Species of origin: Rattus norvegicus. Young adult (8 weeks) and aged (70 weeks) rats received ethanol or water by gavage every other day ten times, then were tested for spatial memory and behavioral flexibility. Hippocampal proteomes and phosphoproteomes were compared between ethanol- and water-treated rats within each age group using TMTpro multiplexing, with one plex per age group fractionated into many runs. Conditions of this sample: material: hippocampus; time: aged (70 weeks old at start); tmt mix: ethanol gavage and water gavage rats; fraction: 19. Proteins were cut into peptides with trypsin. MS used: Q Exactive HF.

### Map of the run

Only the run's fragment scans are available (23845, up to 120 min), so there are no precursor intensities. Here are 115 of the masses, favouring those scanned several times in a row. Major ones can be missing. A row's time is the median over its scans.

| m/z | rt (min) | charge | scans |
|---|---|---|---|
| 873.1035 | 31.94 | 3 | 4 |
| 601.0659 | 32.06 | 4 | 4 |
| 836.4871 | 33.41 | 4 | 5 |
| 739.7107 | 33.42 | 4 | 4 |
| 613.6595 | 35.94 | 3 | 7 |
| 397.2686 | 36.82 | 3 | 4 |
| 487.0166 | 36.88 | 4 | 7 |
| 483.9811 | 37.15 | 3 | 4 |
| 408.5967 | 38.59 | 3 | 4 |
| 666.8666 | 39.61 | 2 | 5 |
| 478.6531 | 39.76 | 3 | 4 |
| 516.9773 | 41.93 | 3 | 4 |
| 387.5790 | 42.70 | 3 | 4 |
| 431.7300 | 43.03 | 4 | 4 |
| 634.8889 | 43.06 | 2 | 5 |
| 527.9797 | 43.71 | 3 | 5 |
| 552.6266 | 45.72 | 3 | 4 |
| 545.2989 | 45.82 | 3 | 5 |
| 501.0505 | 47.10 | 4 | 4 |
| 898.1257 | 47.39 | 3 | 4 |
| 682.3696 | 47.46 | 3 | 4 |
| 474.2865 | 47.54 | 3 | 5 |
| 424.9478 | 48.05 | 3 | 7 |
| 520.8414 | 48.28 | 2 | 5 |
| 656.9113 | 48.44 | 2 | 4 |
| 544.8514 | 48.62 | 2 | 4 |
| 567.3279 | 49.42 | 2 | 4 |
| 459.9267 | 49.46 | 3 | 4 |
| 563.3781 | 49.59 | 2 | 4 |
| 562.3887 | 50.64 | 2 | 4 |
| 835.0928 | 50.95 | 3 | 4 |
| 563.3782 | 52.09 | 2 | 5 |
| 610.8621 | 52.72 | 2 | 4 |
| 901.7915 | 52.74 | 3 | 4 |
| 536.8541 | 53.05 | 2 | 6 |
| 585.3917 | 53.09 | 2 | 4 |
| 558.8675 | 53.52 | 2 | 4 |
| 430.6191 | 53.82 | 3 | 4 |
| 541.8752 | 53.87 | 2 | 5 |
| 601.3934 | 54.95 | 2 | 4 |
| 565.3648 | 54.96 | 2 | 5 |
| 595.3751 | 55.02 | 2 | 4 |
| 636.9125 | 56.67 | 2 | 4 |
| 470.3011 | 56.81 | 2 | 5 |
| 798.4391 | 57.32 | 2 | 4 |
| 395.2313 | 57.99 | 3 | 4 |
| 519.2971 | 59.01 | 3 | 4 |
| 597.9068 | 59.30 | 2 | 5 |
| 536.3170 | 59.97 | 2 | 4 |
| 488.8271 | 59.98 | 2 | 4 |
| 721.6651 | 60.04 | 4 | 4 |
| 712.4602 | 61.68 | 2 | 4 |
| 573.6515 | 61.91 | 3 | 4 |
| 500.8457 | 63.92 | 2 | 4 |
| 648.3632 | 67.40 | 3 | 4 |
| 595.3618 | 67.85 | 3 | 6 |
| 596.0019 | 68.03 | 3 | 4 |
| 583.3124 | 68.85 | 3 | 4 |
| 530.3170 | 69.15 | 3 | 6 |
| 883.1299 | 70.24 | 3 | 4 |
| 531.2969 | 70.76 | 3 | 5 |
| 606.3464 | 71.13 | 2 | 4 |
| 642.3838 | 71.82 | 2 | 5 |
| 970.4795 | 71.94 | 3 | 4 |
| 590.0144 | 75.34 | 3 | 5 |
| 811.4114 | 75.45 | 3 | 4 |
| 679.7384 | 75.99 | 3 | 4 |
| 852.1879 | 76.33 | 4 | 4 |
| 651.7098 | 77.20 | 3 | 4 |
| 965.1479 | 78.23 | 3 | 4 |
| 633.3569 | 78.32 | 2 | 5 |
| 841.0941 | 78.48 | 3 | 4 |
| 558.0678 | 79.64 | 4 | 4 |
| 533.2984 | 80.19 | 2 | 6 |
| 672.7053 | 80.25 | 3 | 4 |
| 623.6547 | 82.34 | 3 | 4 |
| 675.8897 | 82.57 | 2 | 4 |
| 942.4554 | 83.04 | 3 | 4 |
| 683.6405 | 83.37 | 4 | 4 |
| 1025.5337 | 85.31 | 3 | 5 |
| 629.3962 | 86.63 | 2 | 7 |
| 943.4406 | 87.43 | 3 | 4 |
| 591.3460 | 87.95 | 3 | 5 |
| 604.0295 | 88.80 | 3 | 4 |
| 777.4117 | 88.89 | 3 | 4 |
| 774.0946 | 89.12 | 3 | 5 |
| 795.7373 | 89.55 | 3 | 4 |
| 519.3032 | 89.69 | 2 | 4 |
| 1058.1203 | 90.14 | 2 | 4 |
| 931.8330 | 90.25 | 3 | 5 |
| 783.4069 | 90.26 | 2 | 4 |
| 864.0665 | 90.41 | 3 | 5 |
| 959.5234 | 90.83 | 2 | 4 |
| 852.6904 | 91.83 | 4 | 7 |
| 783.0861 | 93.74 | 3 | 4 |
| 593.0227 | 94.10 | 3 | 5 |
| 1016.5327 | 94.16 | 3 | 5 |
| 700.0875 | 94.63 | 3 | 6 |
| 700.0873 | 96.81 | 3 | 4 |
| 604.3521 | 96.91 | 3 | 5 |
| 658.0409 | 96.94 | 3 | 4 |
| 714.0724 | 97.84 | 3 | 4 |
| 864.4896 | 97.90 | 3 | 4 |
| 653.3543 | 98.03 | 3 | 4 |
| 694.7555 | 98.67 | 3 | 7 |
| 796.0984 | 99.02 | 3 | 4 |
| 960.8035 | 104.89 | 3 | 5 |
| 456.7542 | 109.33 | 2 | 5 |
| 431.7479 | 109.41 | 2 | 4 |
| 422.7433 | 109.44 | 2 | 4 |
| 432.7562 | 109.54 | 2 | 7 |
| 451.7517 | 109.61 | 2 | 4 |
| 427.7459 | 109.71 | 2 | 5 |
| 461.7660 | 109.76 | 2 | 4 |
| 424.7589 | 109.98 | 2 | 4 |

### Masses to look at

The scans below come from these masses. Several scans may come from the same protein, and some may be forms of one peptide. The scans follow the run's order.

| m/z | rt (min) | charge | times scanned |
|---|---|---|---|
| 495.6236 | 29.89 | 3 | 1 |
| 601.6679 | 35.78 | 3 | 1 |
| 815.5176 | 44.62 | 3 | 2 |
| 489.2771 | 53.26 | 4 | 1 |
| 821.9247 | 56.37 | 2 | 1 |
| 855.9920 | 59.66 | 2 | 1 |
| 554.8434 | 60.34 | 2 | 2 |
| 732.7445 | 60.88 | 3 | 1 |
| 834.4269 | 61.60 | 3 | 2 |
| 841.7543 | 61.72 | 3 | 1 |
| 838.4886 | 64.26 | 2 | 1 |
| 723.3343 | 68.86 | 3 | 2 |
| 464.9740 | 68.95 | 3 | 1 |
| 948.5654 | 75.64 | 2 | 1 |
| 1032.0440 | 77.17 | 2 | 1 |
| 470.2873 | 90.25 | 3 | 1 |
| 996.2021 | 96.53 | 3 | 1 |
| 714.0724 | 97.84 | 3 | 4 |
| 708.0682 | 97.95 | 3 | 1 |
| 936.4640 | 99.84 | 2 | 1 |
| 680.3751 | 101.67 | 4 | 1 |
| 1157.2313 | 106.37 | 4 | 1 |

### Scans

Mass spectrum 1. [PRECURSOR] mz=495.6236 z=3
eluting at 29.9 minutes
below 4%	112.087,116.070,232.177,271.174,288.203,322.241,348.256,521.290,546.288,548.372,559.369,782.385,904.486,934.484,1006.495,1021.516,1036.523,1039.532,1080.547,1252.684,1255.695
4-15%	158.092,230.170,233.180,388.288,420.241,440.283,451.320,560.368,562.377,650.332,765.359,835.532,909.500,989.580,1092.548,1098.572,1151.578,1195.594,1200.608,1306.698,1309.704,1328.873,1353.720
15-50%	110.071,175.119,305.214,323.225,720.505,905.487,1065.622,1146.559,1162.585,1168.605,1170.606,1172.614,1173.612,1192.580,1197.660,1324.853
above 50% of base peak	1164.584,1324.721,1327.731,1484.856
Proposed peptide: [TMTpro]-DTEDK[TMTpro]LR
Posterior probability: 0.99
Peaks accounted for: 175.119: y1+, 288.203: y2+, 720.505: y3+, 835.532: y4+, 1065.622: y6+, 420.241: b1+, 521.290: b2+, 650.332: b3+, 765.359: b4+, 1197.660: b5+, 158.092: y1-NH3+, 271.174: y2-NH3+, 1484.856: precursor+, 112.087: imm(R-NH3), 305.214: tag ion

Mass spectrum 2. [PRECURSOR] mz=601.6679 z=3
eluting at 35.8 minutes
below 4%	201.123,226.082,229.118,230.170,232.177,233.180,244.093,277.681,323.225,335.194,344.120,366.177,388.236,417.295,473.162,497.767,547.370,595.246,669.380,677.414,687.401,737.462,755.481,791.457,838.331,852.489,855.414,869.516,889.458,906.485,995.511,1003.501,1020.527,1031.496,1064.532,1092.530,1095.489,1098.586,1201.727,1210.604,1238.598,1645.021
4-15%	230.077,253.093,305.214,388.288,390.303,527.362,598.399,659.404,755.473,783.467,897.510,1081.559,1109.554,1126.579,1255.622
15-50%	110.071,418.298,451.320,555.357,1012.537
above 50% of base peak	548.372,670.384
Proposed peptide: [TMTpro]-IHDINDNEPK[TMTpro]
Posterior probability: 0.99
Peaks accounted for: 451.320: y1+, 548.372: y2+, 677.414: y3+, 791.457: y4+, 906.485: y5+, 1020.527: y6+, 418.298: b1+, 555.357: b2+, 670.384: b3+, 783.467: b4+, 897.510: b5+, 1012.537: b6+, 1126.579: b7+, 1255.622: b8+, 659.404: y3-H2O+, 889.458: y5-NH3+, 1003.501: y6-NH3+, 995.511: b6-NH3+, 497.767: b6-H2O++, 1109.554: b7-NH3+, 1238.598: b8-NH3+, 390.303: a1+, 527.362: a2+, 755.473: a4+, 869.516: a5+, 1098.586: a7+, 201.123: int(DI-CO), 226.082: int(NE-H2O), 229.118: int(DI), 230.077: int(ND), 244.093: int(NE), 253.093: int(HD), 344.120: int(NDN), 366.177: int(HDI), 473.162: int(NDNE), 110.071: imm(H), 305.214: tag ion

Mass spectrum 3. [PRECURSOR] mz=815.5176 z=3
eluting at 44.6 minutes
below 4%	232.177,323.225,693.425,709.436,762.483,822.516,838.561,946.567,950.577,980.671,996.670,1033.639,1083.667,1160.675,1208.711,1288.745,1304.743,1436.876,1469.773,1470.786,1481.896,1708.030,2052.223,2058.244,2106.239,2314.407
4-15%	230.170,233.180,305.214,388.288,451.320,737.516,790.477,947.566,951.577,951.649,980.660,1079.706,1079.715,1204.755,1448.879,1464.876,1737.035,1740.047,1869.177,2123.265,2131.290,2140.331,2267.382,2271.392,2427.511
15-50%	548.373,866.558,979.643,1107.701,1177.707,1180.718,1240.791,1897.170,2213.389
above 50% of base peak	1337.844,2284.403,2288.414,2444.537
Proposed peptide: [TMTpro]-K[TMTpro]EIQPPYK[TMTpro]PK[TMTpro]
Posterior probability: 0.99
Peaks accounted for: 451.320: y1+, 548.373: y2+, 980.671: y3+, 1240.791: y5+, 1337.844: y6+, 1708.030: y9+, 737.516: b1+, 866.558: b2+, 979.643: b3+, 1107.701: b4+, 1204.755: b5+, 1464.876: b7+, 1897.170: b8+, 1448.879: y7-NH3+, 838.561: a2+, 951.649: a3+, 1079.706: a4+, 1436.876: a7+, 1869.177: a8+, 2444.537: precursor+, 693.425: int(PYK[TMTpro]), 790.477: int(PPYK[TMTpro]), 305.214: tag ion

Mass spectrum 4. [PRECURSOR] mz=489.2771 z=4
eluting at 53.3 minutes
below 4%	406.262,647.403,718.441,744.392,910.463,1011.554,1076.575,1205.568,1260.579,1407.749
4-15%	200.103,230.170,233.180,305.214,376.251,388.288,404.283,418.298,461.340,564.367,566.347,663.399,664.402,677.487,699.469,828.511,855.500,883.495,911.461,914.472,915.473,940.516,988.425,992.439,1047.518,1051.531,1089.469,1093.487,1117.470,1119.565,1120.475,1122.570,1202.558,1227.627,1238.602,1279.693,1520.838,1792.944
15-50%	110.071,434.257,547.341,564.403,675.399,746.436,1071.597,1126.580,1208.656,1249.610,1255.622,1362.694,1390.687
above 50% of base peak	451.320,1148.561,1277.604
Proposed peptide: [TMTpro]-ELQAHGADELLK[TMTpro] and a sodium ion in place of a proton (+21.982 Da), position not fixed by the fragments
Posterior probability: 0.90
Peaks accounted for: 451.320: y1+, 564.403: y2+, 677.487: y3+, 1071.597: y7+, 1208.656: y8+, 1279.693: y9+, 1407.749: y10+, 1520.838: y11+, 434.257: b1+, 547.341: b2+, 675.399: b3+, 746.436: b4+, 883.495: b5+, 940.516: b6+, 1011.554: b7+, 1148.561: b8+, 1277.604: b9+, 1390.687: b10+, 1260.579: b9-NH3+, 406.262: a1+, 647.403: a3+, 718.441: a4+, 855.500: a5+, 1249.610: a9+, 1362.694: a10+, 200.103: int(QA), 110.071: imm(H), 305.214: tag ion

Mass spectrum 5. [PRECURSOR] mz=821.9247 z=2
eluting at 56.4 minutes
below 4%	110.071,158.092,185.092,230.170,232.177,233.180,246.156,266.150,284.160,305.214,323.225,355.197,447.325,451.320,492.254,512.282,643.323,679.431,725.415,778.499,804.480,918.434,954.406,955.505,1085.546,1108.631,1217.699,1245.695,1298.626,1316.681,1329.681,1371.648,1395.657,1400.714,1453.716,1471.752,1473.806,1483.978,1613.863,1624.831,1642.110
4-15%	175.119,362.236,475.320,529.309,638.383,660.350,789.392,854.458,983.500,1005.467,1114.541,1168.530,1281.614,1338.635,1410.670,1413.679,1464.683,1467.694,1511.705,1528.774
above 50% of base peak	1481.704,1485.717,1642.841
Proposed peptide: [TMTpro]-GIYSEEMPSVAR
Posterior probability: 0.99
Peaks accounted for: 175.119: y1+, 246.156: y2+, 529.309: y5+, 660.350: y6+, 789.392: y7+, 918.434: y8+, 1005.467: y9+, 1168.530: y10+, 1281.614: y11+, 362.236: b1+, 475.320: b2+, 638.383: b3+, 725.415: b4+, 854.458: b5+, 983.500: b6+, 1114.541: b7+, 1298.626: b9+, 158.092: y1-NH3+, 512.282: y5-NH3+, 643.323: y6-NH3+, 447.325: a2+, 955.505: a6+, 1642.841: precursor+, 266.150: int(PSV-H2O), 284.160: int(PSV), 355.197: int(PSVA), 305.214: tag ion

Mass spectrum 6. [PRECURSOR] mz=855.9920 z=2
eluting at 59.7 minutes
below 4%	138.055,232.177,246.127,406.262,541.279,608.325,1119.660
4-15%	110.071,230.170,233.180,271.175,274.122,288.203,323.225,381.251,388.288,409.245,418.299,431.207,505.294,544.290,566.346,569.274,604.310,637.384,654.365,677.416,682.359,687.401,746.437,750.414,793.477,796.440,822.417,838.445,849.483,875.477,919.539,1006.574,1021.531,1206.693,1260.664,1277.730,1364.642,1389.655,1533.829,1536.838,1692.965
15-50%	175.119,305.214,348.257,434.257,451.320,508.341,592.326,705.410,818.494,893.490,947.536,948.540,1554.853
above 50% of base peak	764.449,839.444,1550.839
Proposed peptide: [TMTpro]-EASLLEPTDK[TMTpro]
Posterior probability: 0.99
Peaks accounted for: 451.320: y1+, 566.346: y2+, 764.449: y4+, 893.490: y5+, 1006.574: y6+, 1119.660: y7+, 1206.693: y8+, 1277.730: y9+, 434.257: b1+, 505.294: b2+, 592.326: b3+, 705.410: b4+, 818.494: b5+, 947.536: b6+, 1260.664: b9+, 746.437: y4-H2O+, 875.477: y5-H2O+, 687.401: b4-H2O+, 406.262: a1+, 677.416: a4+, 919.539: a6+, 305.214: tag ion, 948.540: b6+ 13C

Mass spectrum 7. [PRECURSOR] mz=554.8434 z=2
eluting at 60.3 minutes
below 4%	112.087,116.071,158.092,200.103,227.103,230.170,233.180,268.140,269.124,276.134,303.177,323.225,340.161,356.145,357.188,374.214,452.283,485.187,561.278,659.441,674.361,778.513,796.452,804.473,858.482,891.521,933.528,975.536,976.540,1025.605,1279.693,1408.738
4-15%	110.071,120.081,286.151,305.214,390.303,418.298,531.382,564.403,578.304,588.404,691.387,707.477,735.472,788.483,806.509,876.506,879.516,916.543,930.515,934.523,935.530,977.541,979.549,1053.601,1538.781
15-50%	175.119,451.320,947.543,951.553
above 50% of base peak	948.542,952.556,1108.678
Proposed peptide: [TMTpro]-LIGFAQR
Posterior probability: 0.99
Peaks accounted for: 175.119: y1+, 303.177: y2+, 374.214: y3+, 578.304: y5+, 691.387: y6+, 418.298: b1+, 531.382: b2+, 588.404: b3+, 735.472: b4+, 806.509: b5+, 158.092: y1-NH3+, 286.151: y2-NH3+, 357.188: y3-NH3+, 561.278: y5-NH3+, 674.361: y6-NH3+, 390.303: a1+, 707.477: a4+, 778.513: a5+, 1108.678: precursor+, 276.134: int(GFA), 112.087: imm(R-NH3), 120.081: imm(F), 305.214: tag ion
Another precursor seems to contribute: [TMTpro]-LIQEQHPEEELIK[TMTpro] [z=4] - 451.320: y1+, 564.403: y2+, 659.441: b3+, 788.483: b4+, 916.543: b5+, 1053.601: b6+, 1279.693: b8+, 1408.738: b9+

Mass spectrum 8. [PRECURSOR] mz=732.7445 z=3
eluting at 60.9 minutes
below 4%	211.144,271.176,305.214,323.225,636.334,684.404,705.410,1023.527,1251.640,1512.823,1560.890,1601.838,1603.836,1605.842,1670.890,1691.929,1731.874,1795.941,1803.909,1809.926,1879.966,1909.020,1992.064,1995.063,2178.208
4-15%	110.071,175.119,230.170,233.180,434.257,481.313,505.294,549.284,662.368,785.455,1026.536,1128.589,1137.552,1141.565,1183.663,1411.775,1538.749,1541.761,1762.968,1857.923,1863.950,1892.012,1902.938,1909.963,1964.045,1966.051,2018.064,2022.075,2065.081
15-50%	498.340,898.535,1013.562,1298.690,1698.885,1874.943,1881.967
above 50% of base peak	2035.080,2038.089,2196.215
Proposed peptide: [TMTpro]-EAMK[TMTpro]DDITGEPLIR
Posterior probability: 0.99
Peaks accounted for: 175.119: y1+, 498.340: y4+, 684.404: y6+, 785.455: y7+, 898.535: y8+, 1013.562: y9+, 1128.589: y10+, 1560.890: y11+, 1691.929: y12+, 1762.968: y13+, 434.257: b1+, 505.294: b2+, 636.334: b3+, 1183.663: b5+, 1298.690: b6+, 1411.775: b7+, 1512.823: b8+, 1698.885: b10+, 1795.941: b11+, 1909.020: b12+, 271.176: y2-NH3+, 481.313: y4-NH3+, 1892.012: b12-NH3+, 1670.890: a10+, 2196.215: precursor+, 305.214: tag ion

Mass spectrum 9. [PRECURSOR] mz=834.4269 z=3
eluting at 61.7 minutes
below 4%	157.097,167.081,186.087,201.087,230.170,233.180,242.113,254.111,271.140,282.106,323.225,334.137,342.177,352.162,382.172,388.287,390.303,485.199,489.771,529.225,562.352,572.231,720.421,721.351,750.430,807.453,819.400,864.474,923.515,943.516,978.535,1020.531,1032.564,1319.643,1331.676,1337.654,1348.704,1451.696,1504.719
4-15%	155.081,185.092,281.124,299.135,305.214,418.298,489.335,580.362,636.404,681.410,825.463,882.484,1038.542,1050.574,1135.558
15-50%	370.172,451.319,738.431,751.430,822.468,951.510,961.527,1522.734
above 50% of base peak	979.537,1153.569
Proposed peptide: [TMTpro]-IAFDAESDPSNAPGSGTEK[TMTpro]
Posterior probability: 0.99
Peaks accounted for: 451.319: y1+, 580.362: y2+, 681.410: y3+, 738.431: y4+, 825.463: y5+, 882.484: y6+, 979.537: y7+, 1050.574: y8+, 1348.704: y11+, 418.298: b1+, 489.335: b2+, 636.404: b3+, 751.430: b4+, 822.468: b5+, 951.510: b6+, 1038.542: b7+, 1153.569: b8+, 1337.654: b10+, 1451.696: b11+, 1522.734: b12+, 562.352: y2-H2O+, 720.421: y4-H2O+, 807.453: y5-H2O+, 864.474: y6-H2O+, 961.527: y7-H2O+, 1032.564: y8-H2O+, 1331.676: y11-NH3+, 1020.531: b7-H2O+, 1135.558: b8-H2O+, 1319.643: b10-H2O+, 1504.719: b12-H2O+, 390.303: a1+, 923.515: a6+, 155.081: int(PG), 157.097: int(PS-CO), 167.081: int(PS-H2O), 185.092: int(PS), 186.087: int(NA), 201.087: int(AE), 242.113: int(PGS), 281.124: int(PSN-H2O), 299.135: int(PSN), 334.137: int(AFD), 370.172: int(PSNA), 529.225: int(PGSGTE), 305.214: tag ion

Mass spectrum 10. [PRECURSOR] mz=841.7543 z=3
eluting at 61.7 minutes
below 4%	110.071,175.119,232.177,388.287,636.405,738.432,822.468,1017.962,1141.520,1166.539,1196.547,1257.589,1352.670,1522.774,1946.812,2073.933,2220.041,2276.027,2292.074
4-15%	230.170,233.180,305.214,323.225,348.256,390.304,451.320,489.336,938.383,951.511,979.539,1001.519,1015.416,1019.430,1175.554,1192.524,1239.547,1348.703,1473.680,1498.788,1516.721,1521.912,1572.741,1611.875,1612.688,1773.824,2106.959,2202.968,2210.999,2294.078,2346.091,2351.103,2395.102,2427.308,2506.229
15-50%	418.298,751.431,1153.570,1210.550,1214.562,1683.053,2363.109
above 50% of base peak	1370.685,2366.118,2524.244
Proposed peptide: [TMTpro]-IAFDAESDPSNAPGSGTEK[TMTpro] + a sodium ion in place of a proton (+21.982 Da) (site open)
Posterior probability: 0.40
Runners-up: anything else (prob. 0.60)
Peaks accounted for: 451.320: y1+, 738.432: y4+, 979.539: y7+, 1348.703: y11+, 1572.741: y13+, 1017.962: y17++, 418.298: b1+, 489.336: b2+, 636.405: b3+, 751.431: b4+, 822.468: b5+, 951.511: b6+, 1175.554: b8+, 1473.680: b11+, 390.304: a1+, 305.214: tag ion

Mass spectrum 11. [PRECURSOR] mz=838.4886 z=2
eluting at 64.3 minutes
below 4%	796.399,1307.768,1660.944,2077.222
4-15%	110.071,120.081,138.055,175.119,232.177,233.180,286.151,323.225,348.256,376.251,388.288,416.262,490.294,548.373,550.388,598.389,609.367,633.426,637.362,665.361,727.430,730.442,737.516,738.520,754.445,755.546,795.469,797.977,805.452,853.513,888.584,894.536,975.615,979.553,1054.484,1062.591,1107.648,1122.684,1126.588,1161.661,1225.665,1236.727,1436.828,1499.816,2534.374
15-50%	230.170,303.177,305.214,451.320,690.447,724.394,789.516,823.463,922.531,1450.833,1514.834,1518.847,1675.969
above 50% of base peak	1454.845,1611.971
Proposed peptide: [TMTpro]-ANFSVVGM[Oxidation]VK[TMTpro]
Posterior probability: 0.99
Peaks accounted for: 451.320: y1+, 550.388: y2+, 754.445: y4+, 853.513: y5+, 376.251: b1+, 490.294: b2+, 637.362: b3+, 724.394: b4+, 823.463: b5+, 922.531: b6+, 979.553: b7+, 1126.588: b8+, 1225.665: b9+, 633.426: y3-CH4SO+, 690.447: y4-CH4SO+, 789.516: y5-CH4SO+, 888.584: y6-CH4SO+, 975.615: y7-CH4SO+, 1122.684: y8-CH4SO+, 1236.727: y9-CH4SO+, 805.452: b5-H2O+, 1062.591: b8-CH4SO+, 1161.661: b9-CH4SO+, 348.256: a1+, 609.367: a3+, 795.469: a5+, 894.536: a6+, 1675.969: precursor+, 120.081: imm(F), 305.214: tag ion

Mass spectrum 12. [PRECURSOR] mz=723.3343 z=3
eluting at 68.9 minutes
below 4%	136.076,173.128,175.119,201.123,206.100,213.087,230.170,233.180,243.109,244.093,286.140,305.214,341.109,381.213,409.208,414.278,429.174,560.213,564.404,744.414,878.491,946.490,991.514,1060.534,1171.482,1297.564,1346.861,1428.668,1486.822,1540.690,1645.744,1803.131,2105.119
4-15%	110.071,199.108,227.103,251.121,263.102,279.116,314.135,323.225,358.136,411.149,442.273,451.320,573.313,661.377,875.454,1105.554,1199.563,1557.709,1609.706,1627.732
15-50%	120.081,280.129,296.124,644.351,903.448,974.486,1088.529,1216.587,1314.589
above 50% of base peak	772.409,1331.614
Proposed peptide: [TMTpro]-HMAQMANQDPESIMFN
Posterior probability: 0.99
Peaks accounted for: 280.129: y2+, 442.273: b1+, 573.313: b2+, 644.351: b3+, 772.409: b4+, 903.448: b5+, 974.486: b6+, 1088.529: b7+, 1216.587: b8+, 1331.614: b9+, 1428.668: b10+, 1557.709: b11+, 263.102: y2-NH3+, 1199.563: b8-NH3+, 1314.589: b9-NH3+, 1540.690: b11-NH3+, 414.278: a1+, 744.414: a4+, 875.454: a5+, 946.490: a6+, 1060.534: a7+, 173.128: int(SI-CO), 199.108: int(PE-CO), 201.123: int(SI), 213.087: int(DP), 227.103: int(PE), 243.109: int(NQ), 244.093: int(QD), 251.121: int(MF-CO), 279.116: int(MF), 296.124: int(PES-H2O), 314.135: int(PES), 358.136: int(NQD), 429.174: int(ANQD), 110.071: imm(H), 120.081: imm(F), 305.214: tag ion

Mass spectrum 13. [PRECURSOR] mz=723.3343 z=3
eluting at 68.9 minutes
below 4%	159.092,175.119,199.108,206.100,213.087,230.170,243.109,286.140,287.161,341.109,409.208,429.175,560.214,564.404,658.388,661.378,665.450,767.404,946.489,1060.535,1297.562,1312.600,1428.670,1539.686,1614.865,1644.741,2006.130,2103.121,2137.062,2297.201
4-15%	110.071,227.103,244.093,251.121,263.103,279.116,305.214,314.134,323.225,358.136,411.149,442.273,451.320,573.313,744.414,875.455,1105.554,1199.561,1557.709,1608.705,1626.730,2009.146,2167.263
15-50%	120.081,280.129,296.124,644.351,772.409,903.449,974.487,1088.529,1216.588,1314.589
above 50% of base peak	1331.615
Same precursor as scan 12 and at about the same time. Recurring here: scan 12's b5+, b6+, b7+, b8+, b9+, b10+, b11+ and y2+.
Proposed peptide: [TMTpro]-HMAQMANQDPESIMFN
Posterior probability: 0.99
Peaks accounted for: 280.129: y2+, 442.273: b1+, 573.313: b2+, 287.161: b2++, 644.351: b3+, 772.409: b4+, 903.449: b5+, 974.487: b6+, 1088.529: b7+, 1216.588: b8+, 1331.615: b9+, 1428.670: b10+, 1557.709: b11+, 1644.741: b12+, 263.103: y2-NH3+, 1199.561: b8-NH3+, 1314.589: b9-NH3+, 1539.686: b11-H2O+, 1626.730: b12-H2O+, 744.414: a4+, 875.455: a5+, 946.489: a6+, 1060.535: a7+, 199.108: int(PE-CO), 213.087: int(DP), 227.103: int(PE), 243.109: int(NQ), 244.093: int(QD), 251.121: int(MF-CO), 279.116: int(MF), 296.124: int(PES-H2O), 314.134: int(PES), 358.136: int(NQD), 429.175: int(ANQD), 110.071: imm(H), 120.081: imm(F), 305.214: tag ion

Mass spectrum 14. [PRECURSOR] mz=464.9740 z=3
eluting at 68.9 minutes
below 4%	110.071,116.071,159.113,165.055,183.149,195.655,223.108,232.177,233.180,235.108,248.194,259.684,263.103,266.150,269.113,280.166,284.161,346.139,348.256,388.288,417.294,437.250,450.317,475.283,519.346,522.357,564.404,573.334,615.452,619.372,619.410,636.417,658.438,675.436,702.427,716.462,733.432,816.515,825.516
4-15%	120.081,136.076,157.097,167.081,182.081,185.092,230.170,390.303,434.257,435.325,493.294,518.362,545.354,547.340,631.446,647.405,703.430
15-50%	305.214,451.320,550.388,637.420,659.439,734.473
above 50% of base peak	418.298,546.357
Proposed peptide: [TMTpro]-LQIPSVK[TMTpro]
Posterior probability: 0.99
Peaks accounted for: 451.320: y1+, 550.388: y2+, 637.420: y3+, 734.473: y4+, 418.298: b1+, 546.357: b2+, 659.439: b3+, 619.410: y3-H2O+, 716.462: y4-H2O+, 825.516: b5-H2O+, 390.303: a1+, 518.362: a2+, 631.446: a3+, 157.097: int(PS-CO), 167.081: int(PS-H2O), 185.092: int(PS), 266.150: int(PSV-H2O), 284.161: int(PSV), 305.214: tag ion

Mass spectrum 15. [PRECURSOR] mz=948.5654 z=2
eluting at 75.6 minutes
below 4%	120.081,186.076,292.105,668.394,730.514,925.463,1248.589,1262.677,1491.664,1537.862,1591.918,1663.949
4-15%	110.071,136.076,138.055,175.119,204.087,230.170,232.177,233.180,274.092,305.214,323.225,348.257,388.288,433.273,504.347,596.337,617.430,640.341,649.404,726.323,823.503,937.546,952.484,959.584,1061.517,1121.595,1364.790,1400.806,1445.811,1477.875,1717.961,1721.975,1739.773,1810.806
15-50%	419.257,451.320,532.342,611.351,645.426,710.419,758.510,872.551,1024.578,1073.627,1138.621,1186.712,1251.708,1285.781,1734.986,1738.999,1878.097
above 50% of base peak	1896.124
Proposed peptide: [TMTpro]-NILINSNLVC[Carbamidomethyl]K[TMTpro]
Posterior probability: 0.99
Peaks accounted for: 451.320: y1+, 611.351: y2+, 710.419: y3+, 823.503: y4+, 937.546: y5+, 1024.578: y6+, 1138.621: y7+, 1251.708: y8+, 1364.790: y9+, 1477.875: y10+, 419.257: b1+, 532.342: b2+, 645.426: b3+, 758.510: b4+, 872.551: b5+, 959.584: b6+, 1073.627: b7+, 1186.712: b8+, 1285.781: b9+, 1445.811: b10+, 1121.595: y7-NH3+, 504.347: a2+, 617.430: a3+, 730.514: a4+, 1896.124: precursor+, 305.214: tag ion

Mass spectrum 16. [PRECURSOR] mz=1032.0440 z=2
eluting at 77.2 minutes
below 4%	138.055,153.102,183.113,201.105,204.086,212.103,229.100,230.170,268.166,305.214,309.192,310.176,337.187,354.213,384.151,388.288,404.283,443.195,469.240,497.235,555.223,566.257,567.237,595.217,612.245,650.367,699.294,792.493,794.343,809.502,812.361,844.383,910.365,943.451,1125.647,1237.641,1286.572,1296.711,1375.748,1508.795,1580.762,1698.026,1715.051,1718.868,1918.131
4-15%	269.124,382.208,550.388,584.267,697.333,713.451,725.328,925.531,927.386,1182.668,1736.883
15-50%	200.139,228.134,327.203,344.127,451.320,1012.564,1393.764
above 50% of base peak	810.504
Proposed peptide: NLVPMDPNGLSDPYVK[TMTpro]
Posterior probability: 0.99
Peaks accounted for: 451.320: y1+, 550.388: y2+, 713.451: y3+, 810.504: y4+, 925.531: y5+, 1012.564: y6+, 1125.647: y7+, 1182.668: y8+, 1296.711: y9+, 1393.764: y10+, 1508.795: y11+, 1736.883: y13+, 228.134: b2+, 327.203: b3+, 792.493: y4-H2O+, 1375.748: y10-H2O+, 1718.868: y13-H2O+, 309.192: b3-H2O+, 310.176: b3-NH3+, 200.139: a2+, 201.105: int(PM-CO), 212.103: int(PN), 229.100: int(PM), 269.124: int(PNG), 344.127: int(PMD), 382.208: int(PNGL), 384.151: int(DPNG), 443.195: int(VPMD), 469.240: int(PNGLS), 555.223: int(PMDPN), 584.267: int(PNGLSD), 612.245: int(PMDPNG), 305.214: tag ion

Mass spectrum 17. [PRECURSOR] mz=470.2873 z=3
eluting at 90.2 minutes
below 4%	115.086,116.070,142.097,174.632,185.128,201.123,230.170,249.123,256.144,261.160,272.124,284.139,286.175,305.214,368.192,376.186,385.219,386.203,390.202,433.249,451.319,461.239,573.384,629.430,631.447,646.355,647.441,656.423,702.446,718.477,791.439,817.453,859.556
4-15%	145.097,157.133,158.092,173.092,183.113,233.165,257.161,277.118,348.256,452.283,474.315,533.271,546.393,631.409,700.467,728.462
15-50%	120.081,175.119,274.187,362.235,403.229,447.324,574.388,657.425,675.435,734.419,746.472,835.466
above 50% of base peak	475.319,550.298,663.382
Proposed peptide: [TMTpro]-GLVTALFEVR
Posterior probability: 0.99
Peaks accounted for: 175.119: y1+, 274.187: y2+, 403.229: y3+, 550.298: y4+, 663.382: y5+, 734.419: y6+, 835.466: y7+, 362.235: b1+, 475.319: b2+, 574.388: b3+, 675.435: b4+, 746.472: b5+, 859.556: b6+, 158.092: y1-NH3+, 257.161: y2-NH3+, 385.219: y3-H2O+, 386.203: y3-NH3+, 533.271: y4-NH3+, 646.355: y5-NH3+, 817.453: y7-H2O+, 657.425: b4-H2O+, 728.462: b5-H2O+, 447.324: a2+, 546.393: a3+, 647.441: a4+, 718.477: a5+, 145.097: int(TA-CO), 157.133: int(AL-CO), 173.092: int(TA), 183.113: int(VT-H2O), 185.128: int(AL), 201.123: int(VT), 233.165: int(LF-CO), 249.123: int(FE-CO), 261.160: int(LF), 277.118: int(FE), 286.175: int(TAL), 376.186: int(FEV), 390.202: int(LFE), 461.239: int(ALFE), 120.081: imm(F), 305.214: tag ion

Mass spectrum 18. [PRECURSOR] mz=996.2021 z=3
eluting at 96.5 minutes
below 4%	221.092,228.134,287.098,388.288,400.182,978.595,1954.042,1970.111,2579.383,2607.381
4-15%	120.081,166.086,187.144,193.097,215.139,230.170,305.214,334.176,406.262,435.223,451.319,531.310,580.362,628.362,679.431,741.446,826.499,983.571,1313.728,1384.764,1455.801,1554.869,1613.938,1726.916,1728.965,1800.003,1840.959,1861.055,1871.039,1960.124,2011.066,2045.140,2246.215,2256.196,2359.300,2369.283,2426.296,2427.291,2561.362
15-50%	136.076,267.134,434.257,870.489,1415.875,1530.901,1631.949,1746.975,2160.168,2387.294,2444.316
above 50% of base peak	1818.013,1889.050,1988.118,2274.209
Proposed peptide: [TMTpro]-EPPLELK[TMTpro]DTDAAVGDNIGYITF
Posterior probability: 0.99
Peaks accounted for: 166.086: y1+, 267.134: y2+, 434.257: b1+, 531.310: b2+, 628.362: b3+, 741.446: b4+, 870.489: b5+, 983.571: b6+, 1415.875: b7+, 1530.901: b8+, 1631.949: b9+, 1746.975: b10+, 1818.013: b11+, 1889.050: b12+, 1988.118: b13+, 2045.140: b14+, 2160.168: b15+, 2274.209: b16+, 2387.294: b17+, 2444.316: b18+, 2607.381: b19+, 1613.938: b9-H2O+, 1728.965: b10-H2O+, 1800.003: b11-H2O+, 1871.039: b12-H2O+, 1970.111: b13-H2O+, 2256.196: b16-H2O+, 2369.283: b17-H2O+, 2426.296: b18-H2O+, 2427.291: b18-NH3+, 406.262: a1+, 1861.055: a12+, 1960.124: a13+, 2246.215: a16+, 2359.300: a17+, 2579.383: a19+, 187.144: int(IT-CO), 193.097: int(GY-CO), 215.139: int(IT), 221.092: int(GY), 228.134: int(NI), 287.098: int(GDN), 334.176: int(IGY), 400.182: int(GDNI), 435.223: int(GYIT), 120.081: imm(F), 136.076: imm(Y), 305.214: tag ion

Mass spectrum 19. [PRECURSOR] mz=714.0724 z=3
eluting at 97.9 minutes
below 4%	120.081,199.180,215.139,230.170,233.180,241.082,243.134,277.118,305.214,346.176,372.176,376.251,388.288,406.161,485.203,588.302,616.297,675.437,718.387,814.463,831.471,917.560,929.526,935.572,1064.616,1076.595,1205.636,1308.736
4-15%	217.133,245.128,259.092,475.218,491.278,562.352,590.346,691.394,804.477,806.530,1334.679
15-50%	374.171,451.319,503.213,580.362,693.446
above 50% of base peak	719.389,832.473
Proposed peptide: [TMTpro]-ADVEIPFEEILEK[TMTpro]
Posterior probability: 0.99
Peaks accounted for: 451.319: y1+, 580.362: y2+, 693.446: y3+, 806.530: y4+, 935.572: y5+, 1064.616: y6+, 1308.736: y8+, 376.251: b1+, 491.278: b2+, 590.346: b3+, 719.389: b4+, 832.473: b5+, 929.526: b6+, 1076.595: b7+, 1205.636: b8+, 1334.679: b9+, 675.437: y3-H2O+, 917.560: y5-H2O+, 814.463: b5-H2O+, 562.352: a3+, 691.394: a4+, 804.477: a5+, 215.139: int(EI-CO), 217.133: int(PF-CO), 241.082: int(EE-H2O), 243.134: int(EI), 245.128: int(PF), 259.092: int(EE), 277.118: int(FE), 372.176: int(EEI), 374.171: int(PFE), 406.161: int(FEE), 503.213: int(PFEE), 616.297: int(PFEEI), 120.081: imm(F), 305.214: tag ion

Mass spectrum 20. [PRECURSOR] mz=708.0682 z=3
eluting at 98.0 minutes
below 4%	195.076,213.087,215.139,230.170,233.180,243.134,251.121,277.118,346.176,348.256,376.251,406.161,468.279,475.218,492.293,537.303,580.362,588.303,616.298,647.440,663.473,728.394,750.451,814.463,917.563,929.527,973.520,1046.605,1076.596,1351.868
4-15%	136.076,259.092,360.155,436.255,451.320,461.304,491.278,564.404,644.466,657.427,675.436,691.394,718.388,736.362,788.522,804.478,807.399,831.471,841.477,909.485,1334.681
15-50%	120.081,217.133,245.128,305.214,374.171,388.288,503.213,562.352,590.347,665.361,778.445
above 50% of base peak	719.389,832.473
Compared with scan 19, this peptide measures about 18.01 Da lighter. Recurring here: that scan's b2+, b3+, b4+, b5+, b6+, b7+, b9+ and y1+. Shifted by that mass: scan 19's y2+ to 562.352, y3+ to 675.436, y4+ to 788.522, y5+ to 917.563, y6+ to 1046.605.
Proposed peptide: [TMTpro]-ADVEIPFEEILE[Dehydrated]K[TMTpro]
Posterior probability: 0.85
Runners-up: anything else (prob. 0.15)
Peaks accounted for: 451.320: y1+, 562.352: y2+, 675.436: y3+, 788.522: y4+, 917.563: y5+, 1046.605: y6+, 376.251: b1+, 491.278: b2+, 590.347: b3+, 719.389: b4+, 832.473: b5+, 929.527: b6+, 1076.596: b7+, 1334.681: b9+, 657.427: y3-H2O+, 814.463: b5-H2O+, 348.256: a1+, 691.394: a4+, 804.478: a5+, 215.139: int(EI-CO), 217.133: int(PF-CO), 243.134: int(EI), 245.128: int(PF), 259.092: int(EE), 277.118: int(FE), 374.171: int(PFE), 406.161: int(FEE), 503.213: int(PFEE), 616.298: int(PFEEI), 120.081: imm(F), 305.214: tag ion

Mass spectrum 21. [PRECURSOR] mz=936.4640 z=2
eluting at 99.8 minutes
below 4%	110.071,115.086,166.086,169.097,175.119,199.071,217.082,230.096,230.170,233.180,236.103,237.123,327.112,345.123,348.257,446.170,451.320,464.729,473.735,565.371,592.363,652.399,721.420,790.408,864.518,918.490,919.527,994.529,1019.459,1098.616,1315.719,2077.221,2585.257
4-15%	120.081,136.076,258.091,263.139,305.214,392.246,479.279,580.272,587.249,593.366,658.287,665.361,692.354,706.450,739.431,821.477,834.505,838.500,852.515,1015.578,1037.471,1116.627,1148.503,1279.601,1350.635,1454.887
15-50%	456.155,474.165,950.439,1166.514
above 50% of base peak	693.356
Proposed peptide: [TMTpro]-DC[Carbamidomethyl]IPC[Carbamidomethyl]SELAVVSAF
Posterior probability: 0.99
Peaks accounted for: 166.086: y1+, 237.123: y2+, 580.272: b2+, 693.356: b3+, 790.408: b4+, 950.439: b5+, 1037.471: b6+, 1166.514: b7+, 1279.601: b8+, 1350.635: b9+, 1019.459: b6-H2O+, 1148.503: b7-H2O+, 392.246: a1+, 665.361: a3+, 199.071: int(SE-H2O), 217.082: int(SE), 230.096: int(PC[Carbamidomethyl]-CO), 258.091: int(PC[Carbamidomethyl]), 327.112: int(PC[Carbamidomethyl]S-H2O), 345.123: int(PC[Carbamidomethyl]S), 474.165: int(PC[Carbamidomethyl]SE), 587.249: int(PC[Carbamidomethyl]SEL), 658.287: int(PC[Carbamidomethyl]SELA), 120.081: imm(F), 305.214: tag ion

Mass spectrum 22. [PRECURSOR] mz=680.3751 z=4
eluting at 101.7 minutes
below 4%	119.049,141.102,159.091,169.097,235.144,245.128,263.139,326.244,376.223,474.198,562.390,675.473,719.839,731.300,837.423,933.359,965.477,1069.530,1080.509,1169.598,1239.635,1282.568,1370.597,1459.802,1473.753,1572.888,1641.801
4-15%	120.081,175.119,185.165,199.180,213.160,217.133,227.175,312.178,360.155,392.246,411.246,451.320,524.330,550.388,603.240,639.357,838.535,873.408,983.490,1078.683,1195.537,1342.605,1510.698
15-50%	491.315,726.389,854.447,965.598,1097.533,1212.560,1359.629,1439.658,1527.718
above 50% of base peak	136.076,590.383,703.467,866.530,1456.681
Proposed peptide: [TMTpro]-SVVLYVILAPFDNEQSDLVHR
Posterior probability: 0.99
Peaks accounted for: 175.119: y1+, 312.178: y2+, 411.246: y3+, 524.330: y4+, 639.357: y5+, 726.389: y6+, 854.447: y7+, 983.490: y8+, 1097.533: y9+, 1212.560: y10+, 1359.629: y11+, 1456.681: y12+, 1527.718: y13+, 392.246: b1+, 491.315: b2+, 590.383: b3+, 703.467: b4+, 866.530: b5+, 965.598: b6+, 1078.683: b7+, 837.423: y7-NH3+, 965.477: y8-H2O+, 1080.509: y9-NH3+, 1195.537: y10-NH3+, 1342.605: y11-NH3+, 1439.658: y12-NH3+, 719.839: y12-H2O++, 1510.698: y13-NH3+, 562.390: a3+, 675.473: a4+, 838.535: a5+, 141.102: int(AP-CO), 169.097: int(AP), 185.165: int(VL-CO), 199.180: int(IL-CO), 213.160: int(VL), 217.133: int(PF-CO), 227.175: int(IL), 235.144: int(YV-CO), 245.128: int(PF), 263.139: int(YV), 326.244: int(VIL), 360.155: int(PFD), 376.223: int(VLY), 474.198: int(PFDN), 603.240: int(PFDNE), 731.300: int(PFDNEQ), 120.081: imm(F), 136.076: imm(Y)

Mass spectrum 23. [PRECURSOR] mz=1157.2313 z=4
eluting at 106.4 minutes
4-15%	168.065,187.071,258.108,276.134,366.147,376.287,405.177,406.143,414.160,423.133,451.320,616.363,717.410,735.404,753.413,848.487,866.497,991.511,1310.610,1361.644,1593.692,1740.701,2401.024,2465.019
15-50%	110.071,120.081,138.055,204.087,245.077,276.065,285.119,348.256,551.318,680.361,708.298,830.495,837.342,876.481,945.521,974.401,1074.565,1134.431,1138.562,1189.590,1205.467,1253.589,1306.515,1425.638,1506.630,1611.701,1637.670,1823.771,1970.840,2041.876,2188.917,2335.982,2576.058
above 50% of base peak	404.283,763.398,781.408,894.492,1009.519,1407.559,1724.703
Proposed peptide: [TMTpro]-VM[Oxidation]ETLDEDGDGEC[Carbamidomethyl]DFQEFM[Oxidation]AFVSMVTTAC[Carbamidomethyl]HEFFEHE
Posterior probability: 0.99
Peaks accounted for: 285.119: y2+, 414.160: y3+, 708.298: y5+, 837.342: y6+, 974.401: y7+, 1134.431: y8+, 1205.467: y9+, 1306.515: y10+, 1407.559: y11+, 1506.630: y12+, 1637.670: y13+, 1724.703: y14+, 1823.771: y15+, 1970.840: y16+, 2041.876: y17+, 2188.917: y18+, 2335.982: y19+, 2465.019: y20+, 404.283: b1+, 551.318: b2+, 680.361: b3+, 781.408: b4+, 894.492: b5+, 1009.519: b6+, 1138.562: b7+, 1253.589: b8+, 1310.610: b9+, 1425.638: b10+, 1611.701: b12+, 2401.024: y20-CH4SO+, 2576.058: y21-NH3+, 616.363: b3-CH4SO+, 717.410: b4-CH4SO+, 763.398: b4-H2O+, 830.495: b5-CH4SO+, 876.481: b5-H2O+, 945.521: b6-CH4SO+, 991.511: b6-H2O+, 1074.565: b7-CH4SO+, 1189.590: b8-CH4SO+, 1361.644: b10-CH4SO+, 1593.692: b12-H2O+, 376.287: a1+, 753.413: a4+, 866.497: a5+, 187.071: int(GE), 245.077: int(DE), 258.108: int(QE), 276.065: int(C[Carbamidomethyl]D), 276.134: int(FQ), 366.147: int(FM[Oxidation]A), 405.177: int(FQE), 423.133: int(C[Carbamidomethyl]DF), 110.071: imm(H), 120.081: imm(F)

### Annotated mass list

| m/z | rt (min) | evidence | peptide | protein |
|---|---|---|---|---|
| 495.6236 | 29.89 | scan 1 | [TMTpro]-DTEDK[TMTpro]LR | Rnf123 |
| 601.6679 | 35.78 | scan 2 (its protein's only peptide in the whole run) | [TMTpro]-IHDINDNEPK[TMTpro] | Cdh9 (rests on one peptide) |
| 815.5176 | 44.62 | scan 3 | [TMTpro]-K[TMTpro]EIQPPYK[TMTpro]PK[TMTpro] | Prkcb |
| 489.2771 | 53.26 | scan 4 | [TMTpro]-ELQAHGADELLK[TMTpro] + a sodium ion in place of a proton (+21.982 Da) (site open) | Arpc2 |
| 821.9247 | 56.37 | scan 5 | [TMTpro]-GIYSEEMPSVAR | KIAA1549 homolog (D3Z9D0) |
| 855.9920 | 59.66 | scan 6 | [TMTpro]-EASLLEPTDK[TMTpro] | Mapt |
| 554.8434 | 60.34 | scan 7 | [TMTpro]-LIGFAQR | Clcn4 |
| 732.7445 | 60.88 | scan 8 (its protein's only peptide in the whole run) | [TMTpro]-EAMK[TMTpro]DDITGEPLIR | Ak2 (rests on one peptide) |
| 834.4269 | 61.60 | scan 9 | [TMTpro]-IAFDAESDPSNAPGSGTEK[TMTpro] | Elmo2 |
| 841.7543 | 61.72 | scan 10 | [TMTpro]-IAFDAESDPSNAPGSGTEK[TMTpro] + a sodium ion in place of a proton (+21.982 Da) (site open) (only a guess) | Elmo2, if the peptide is right |
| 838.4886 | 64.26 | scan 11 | [TMTpro]-ANFSVVGM[Oxidation]VK[TMTpro] | Wfs1 |
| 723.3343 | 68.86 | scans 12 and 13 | [TMTpro]-HMAQMANQDPESIMFN | Clcn4 |
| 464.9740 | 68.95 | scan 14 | [TMTpro]-LQIPSVK[TMTpro] | KIAA1549 homolog (D3Z9D0) |
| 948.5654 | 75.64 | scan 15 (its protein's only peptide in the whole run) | [TMTpro]-NILINSNLVC[Carbamidomethyl]K[TMTpro] | Epha5 (or a close relative) (rests on one peptide) |
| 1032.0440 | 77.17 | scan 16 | NLVPMDPNGLSDPYVK[TMTpro] | Prkcb |
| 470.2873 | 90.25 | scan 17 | [TMTpro]-GLVTALFEVR | KIAA1549 homolog (D3Z9D0) |
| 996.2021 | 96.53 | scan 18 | [TMTpro]-EPPLELK[TMTpro]DTDAAVGDNIGYITF | Arpc2 |
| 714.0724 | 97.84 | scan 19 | [TMTpro]-ADVEIPFEEILEK[TMTpro] | Wfs1 |
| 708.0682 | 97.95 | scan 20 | [TMTpro]-ADVEIPFEEILE[Dehydrated]K[TMTpro] | Wfs1 |
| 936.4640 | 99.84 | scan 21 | [TMTpro]-DC[Carbamidomethyl]IPC[Carbamidomethyl]SELAVVSAF | Wfs1 |
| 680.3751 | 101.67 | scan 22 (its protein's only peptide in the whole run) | [TMTpro]-SVVLYVILAPFDNEQSDLVHR | Psmd12 (rests on one peptide) |
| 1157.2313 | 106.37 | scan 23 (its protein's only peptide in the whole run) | [TMTpro]-VM[Oxidation]ETLDEDGDGEC[Carbamidomethyl]DFQEFM[Oxidation]AFVSMVTTAC[Carbamidomethyl]HEFFEHE | S100b (rests on one peptide) |

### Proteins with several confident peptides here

- Scans 3 and 16: 2 peptides of Protein kinase C beta type (Prkcb, P68403). These scans cover residues 182-197 and 611-620 of its 671 residues.
- Scans 4 and 18: 2 peptides of Actin-related protein 2/3 complex subunit 2 (Arpc2, P85970). These scans cover residues 66-77 and 204-225 of its 300 residues.
- Scans 5, 14 and 17: 3 peptides of KIAA1549 homolog (Kiaa1549, D3Z9D0). These scans cover residues 1058-1067, 1331-1337 and 1785-1796 of its 1937 residues.
- Scans 7, 12 and 13: 2 peptides of Chloride channel protein (Clcn4, A0ABK0LGP4). These scans cover residues 655-661 and 755-770 of its 770 residues.
- Scans 11, 19, 20 and 21: 3 peptides of Wolframin ER transmembrane glycoprotein (Wfs1, E9PT53). These scans cover residues 136-148, 480-493 and 671-680 of its 943 residues.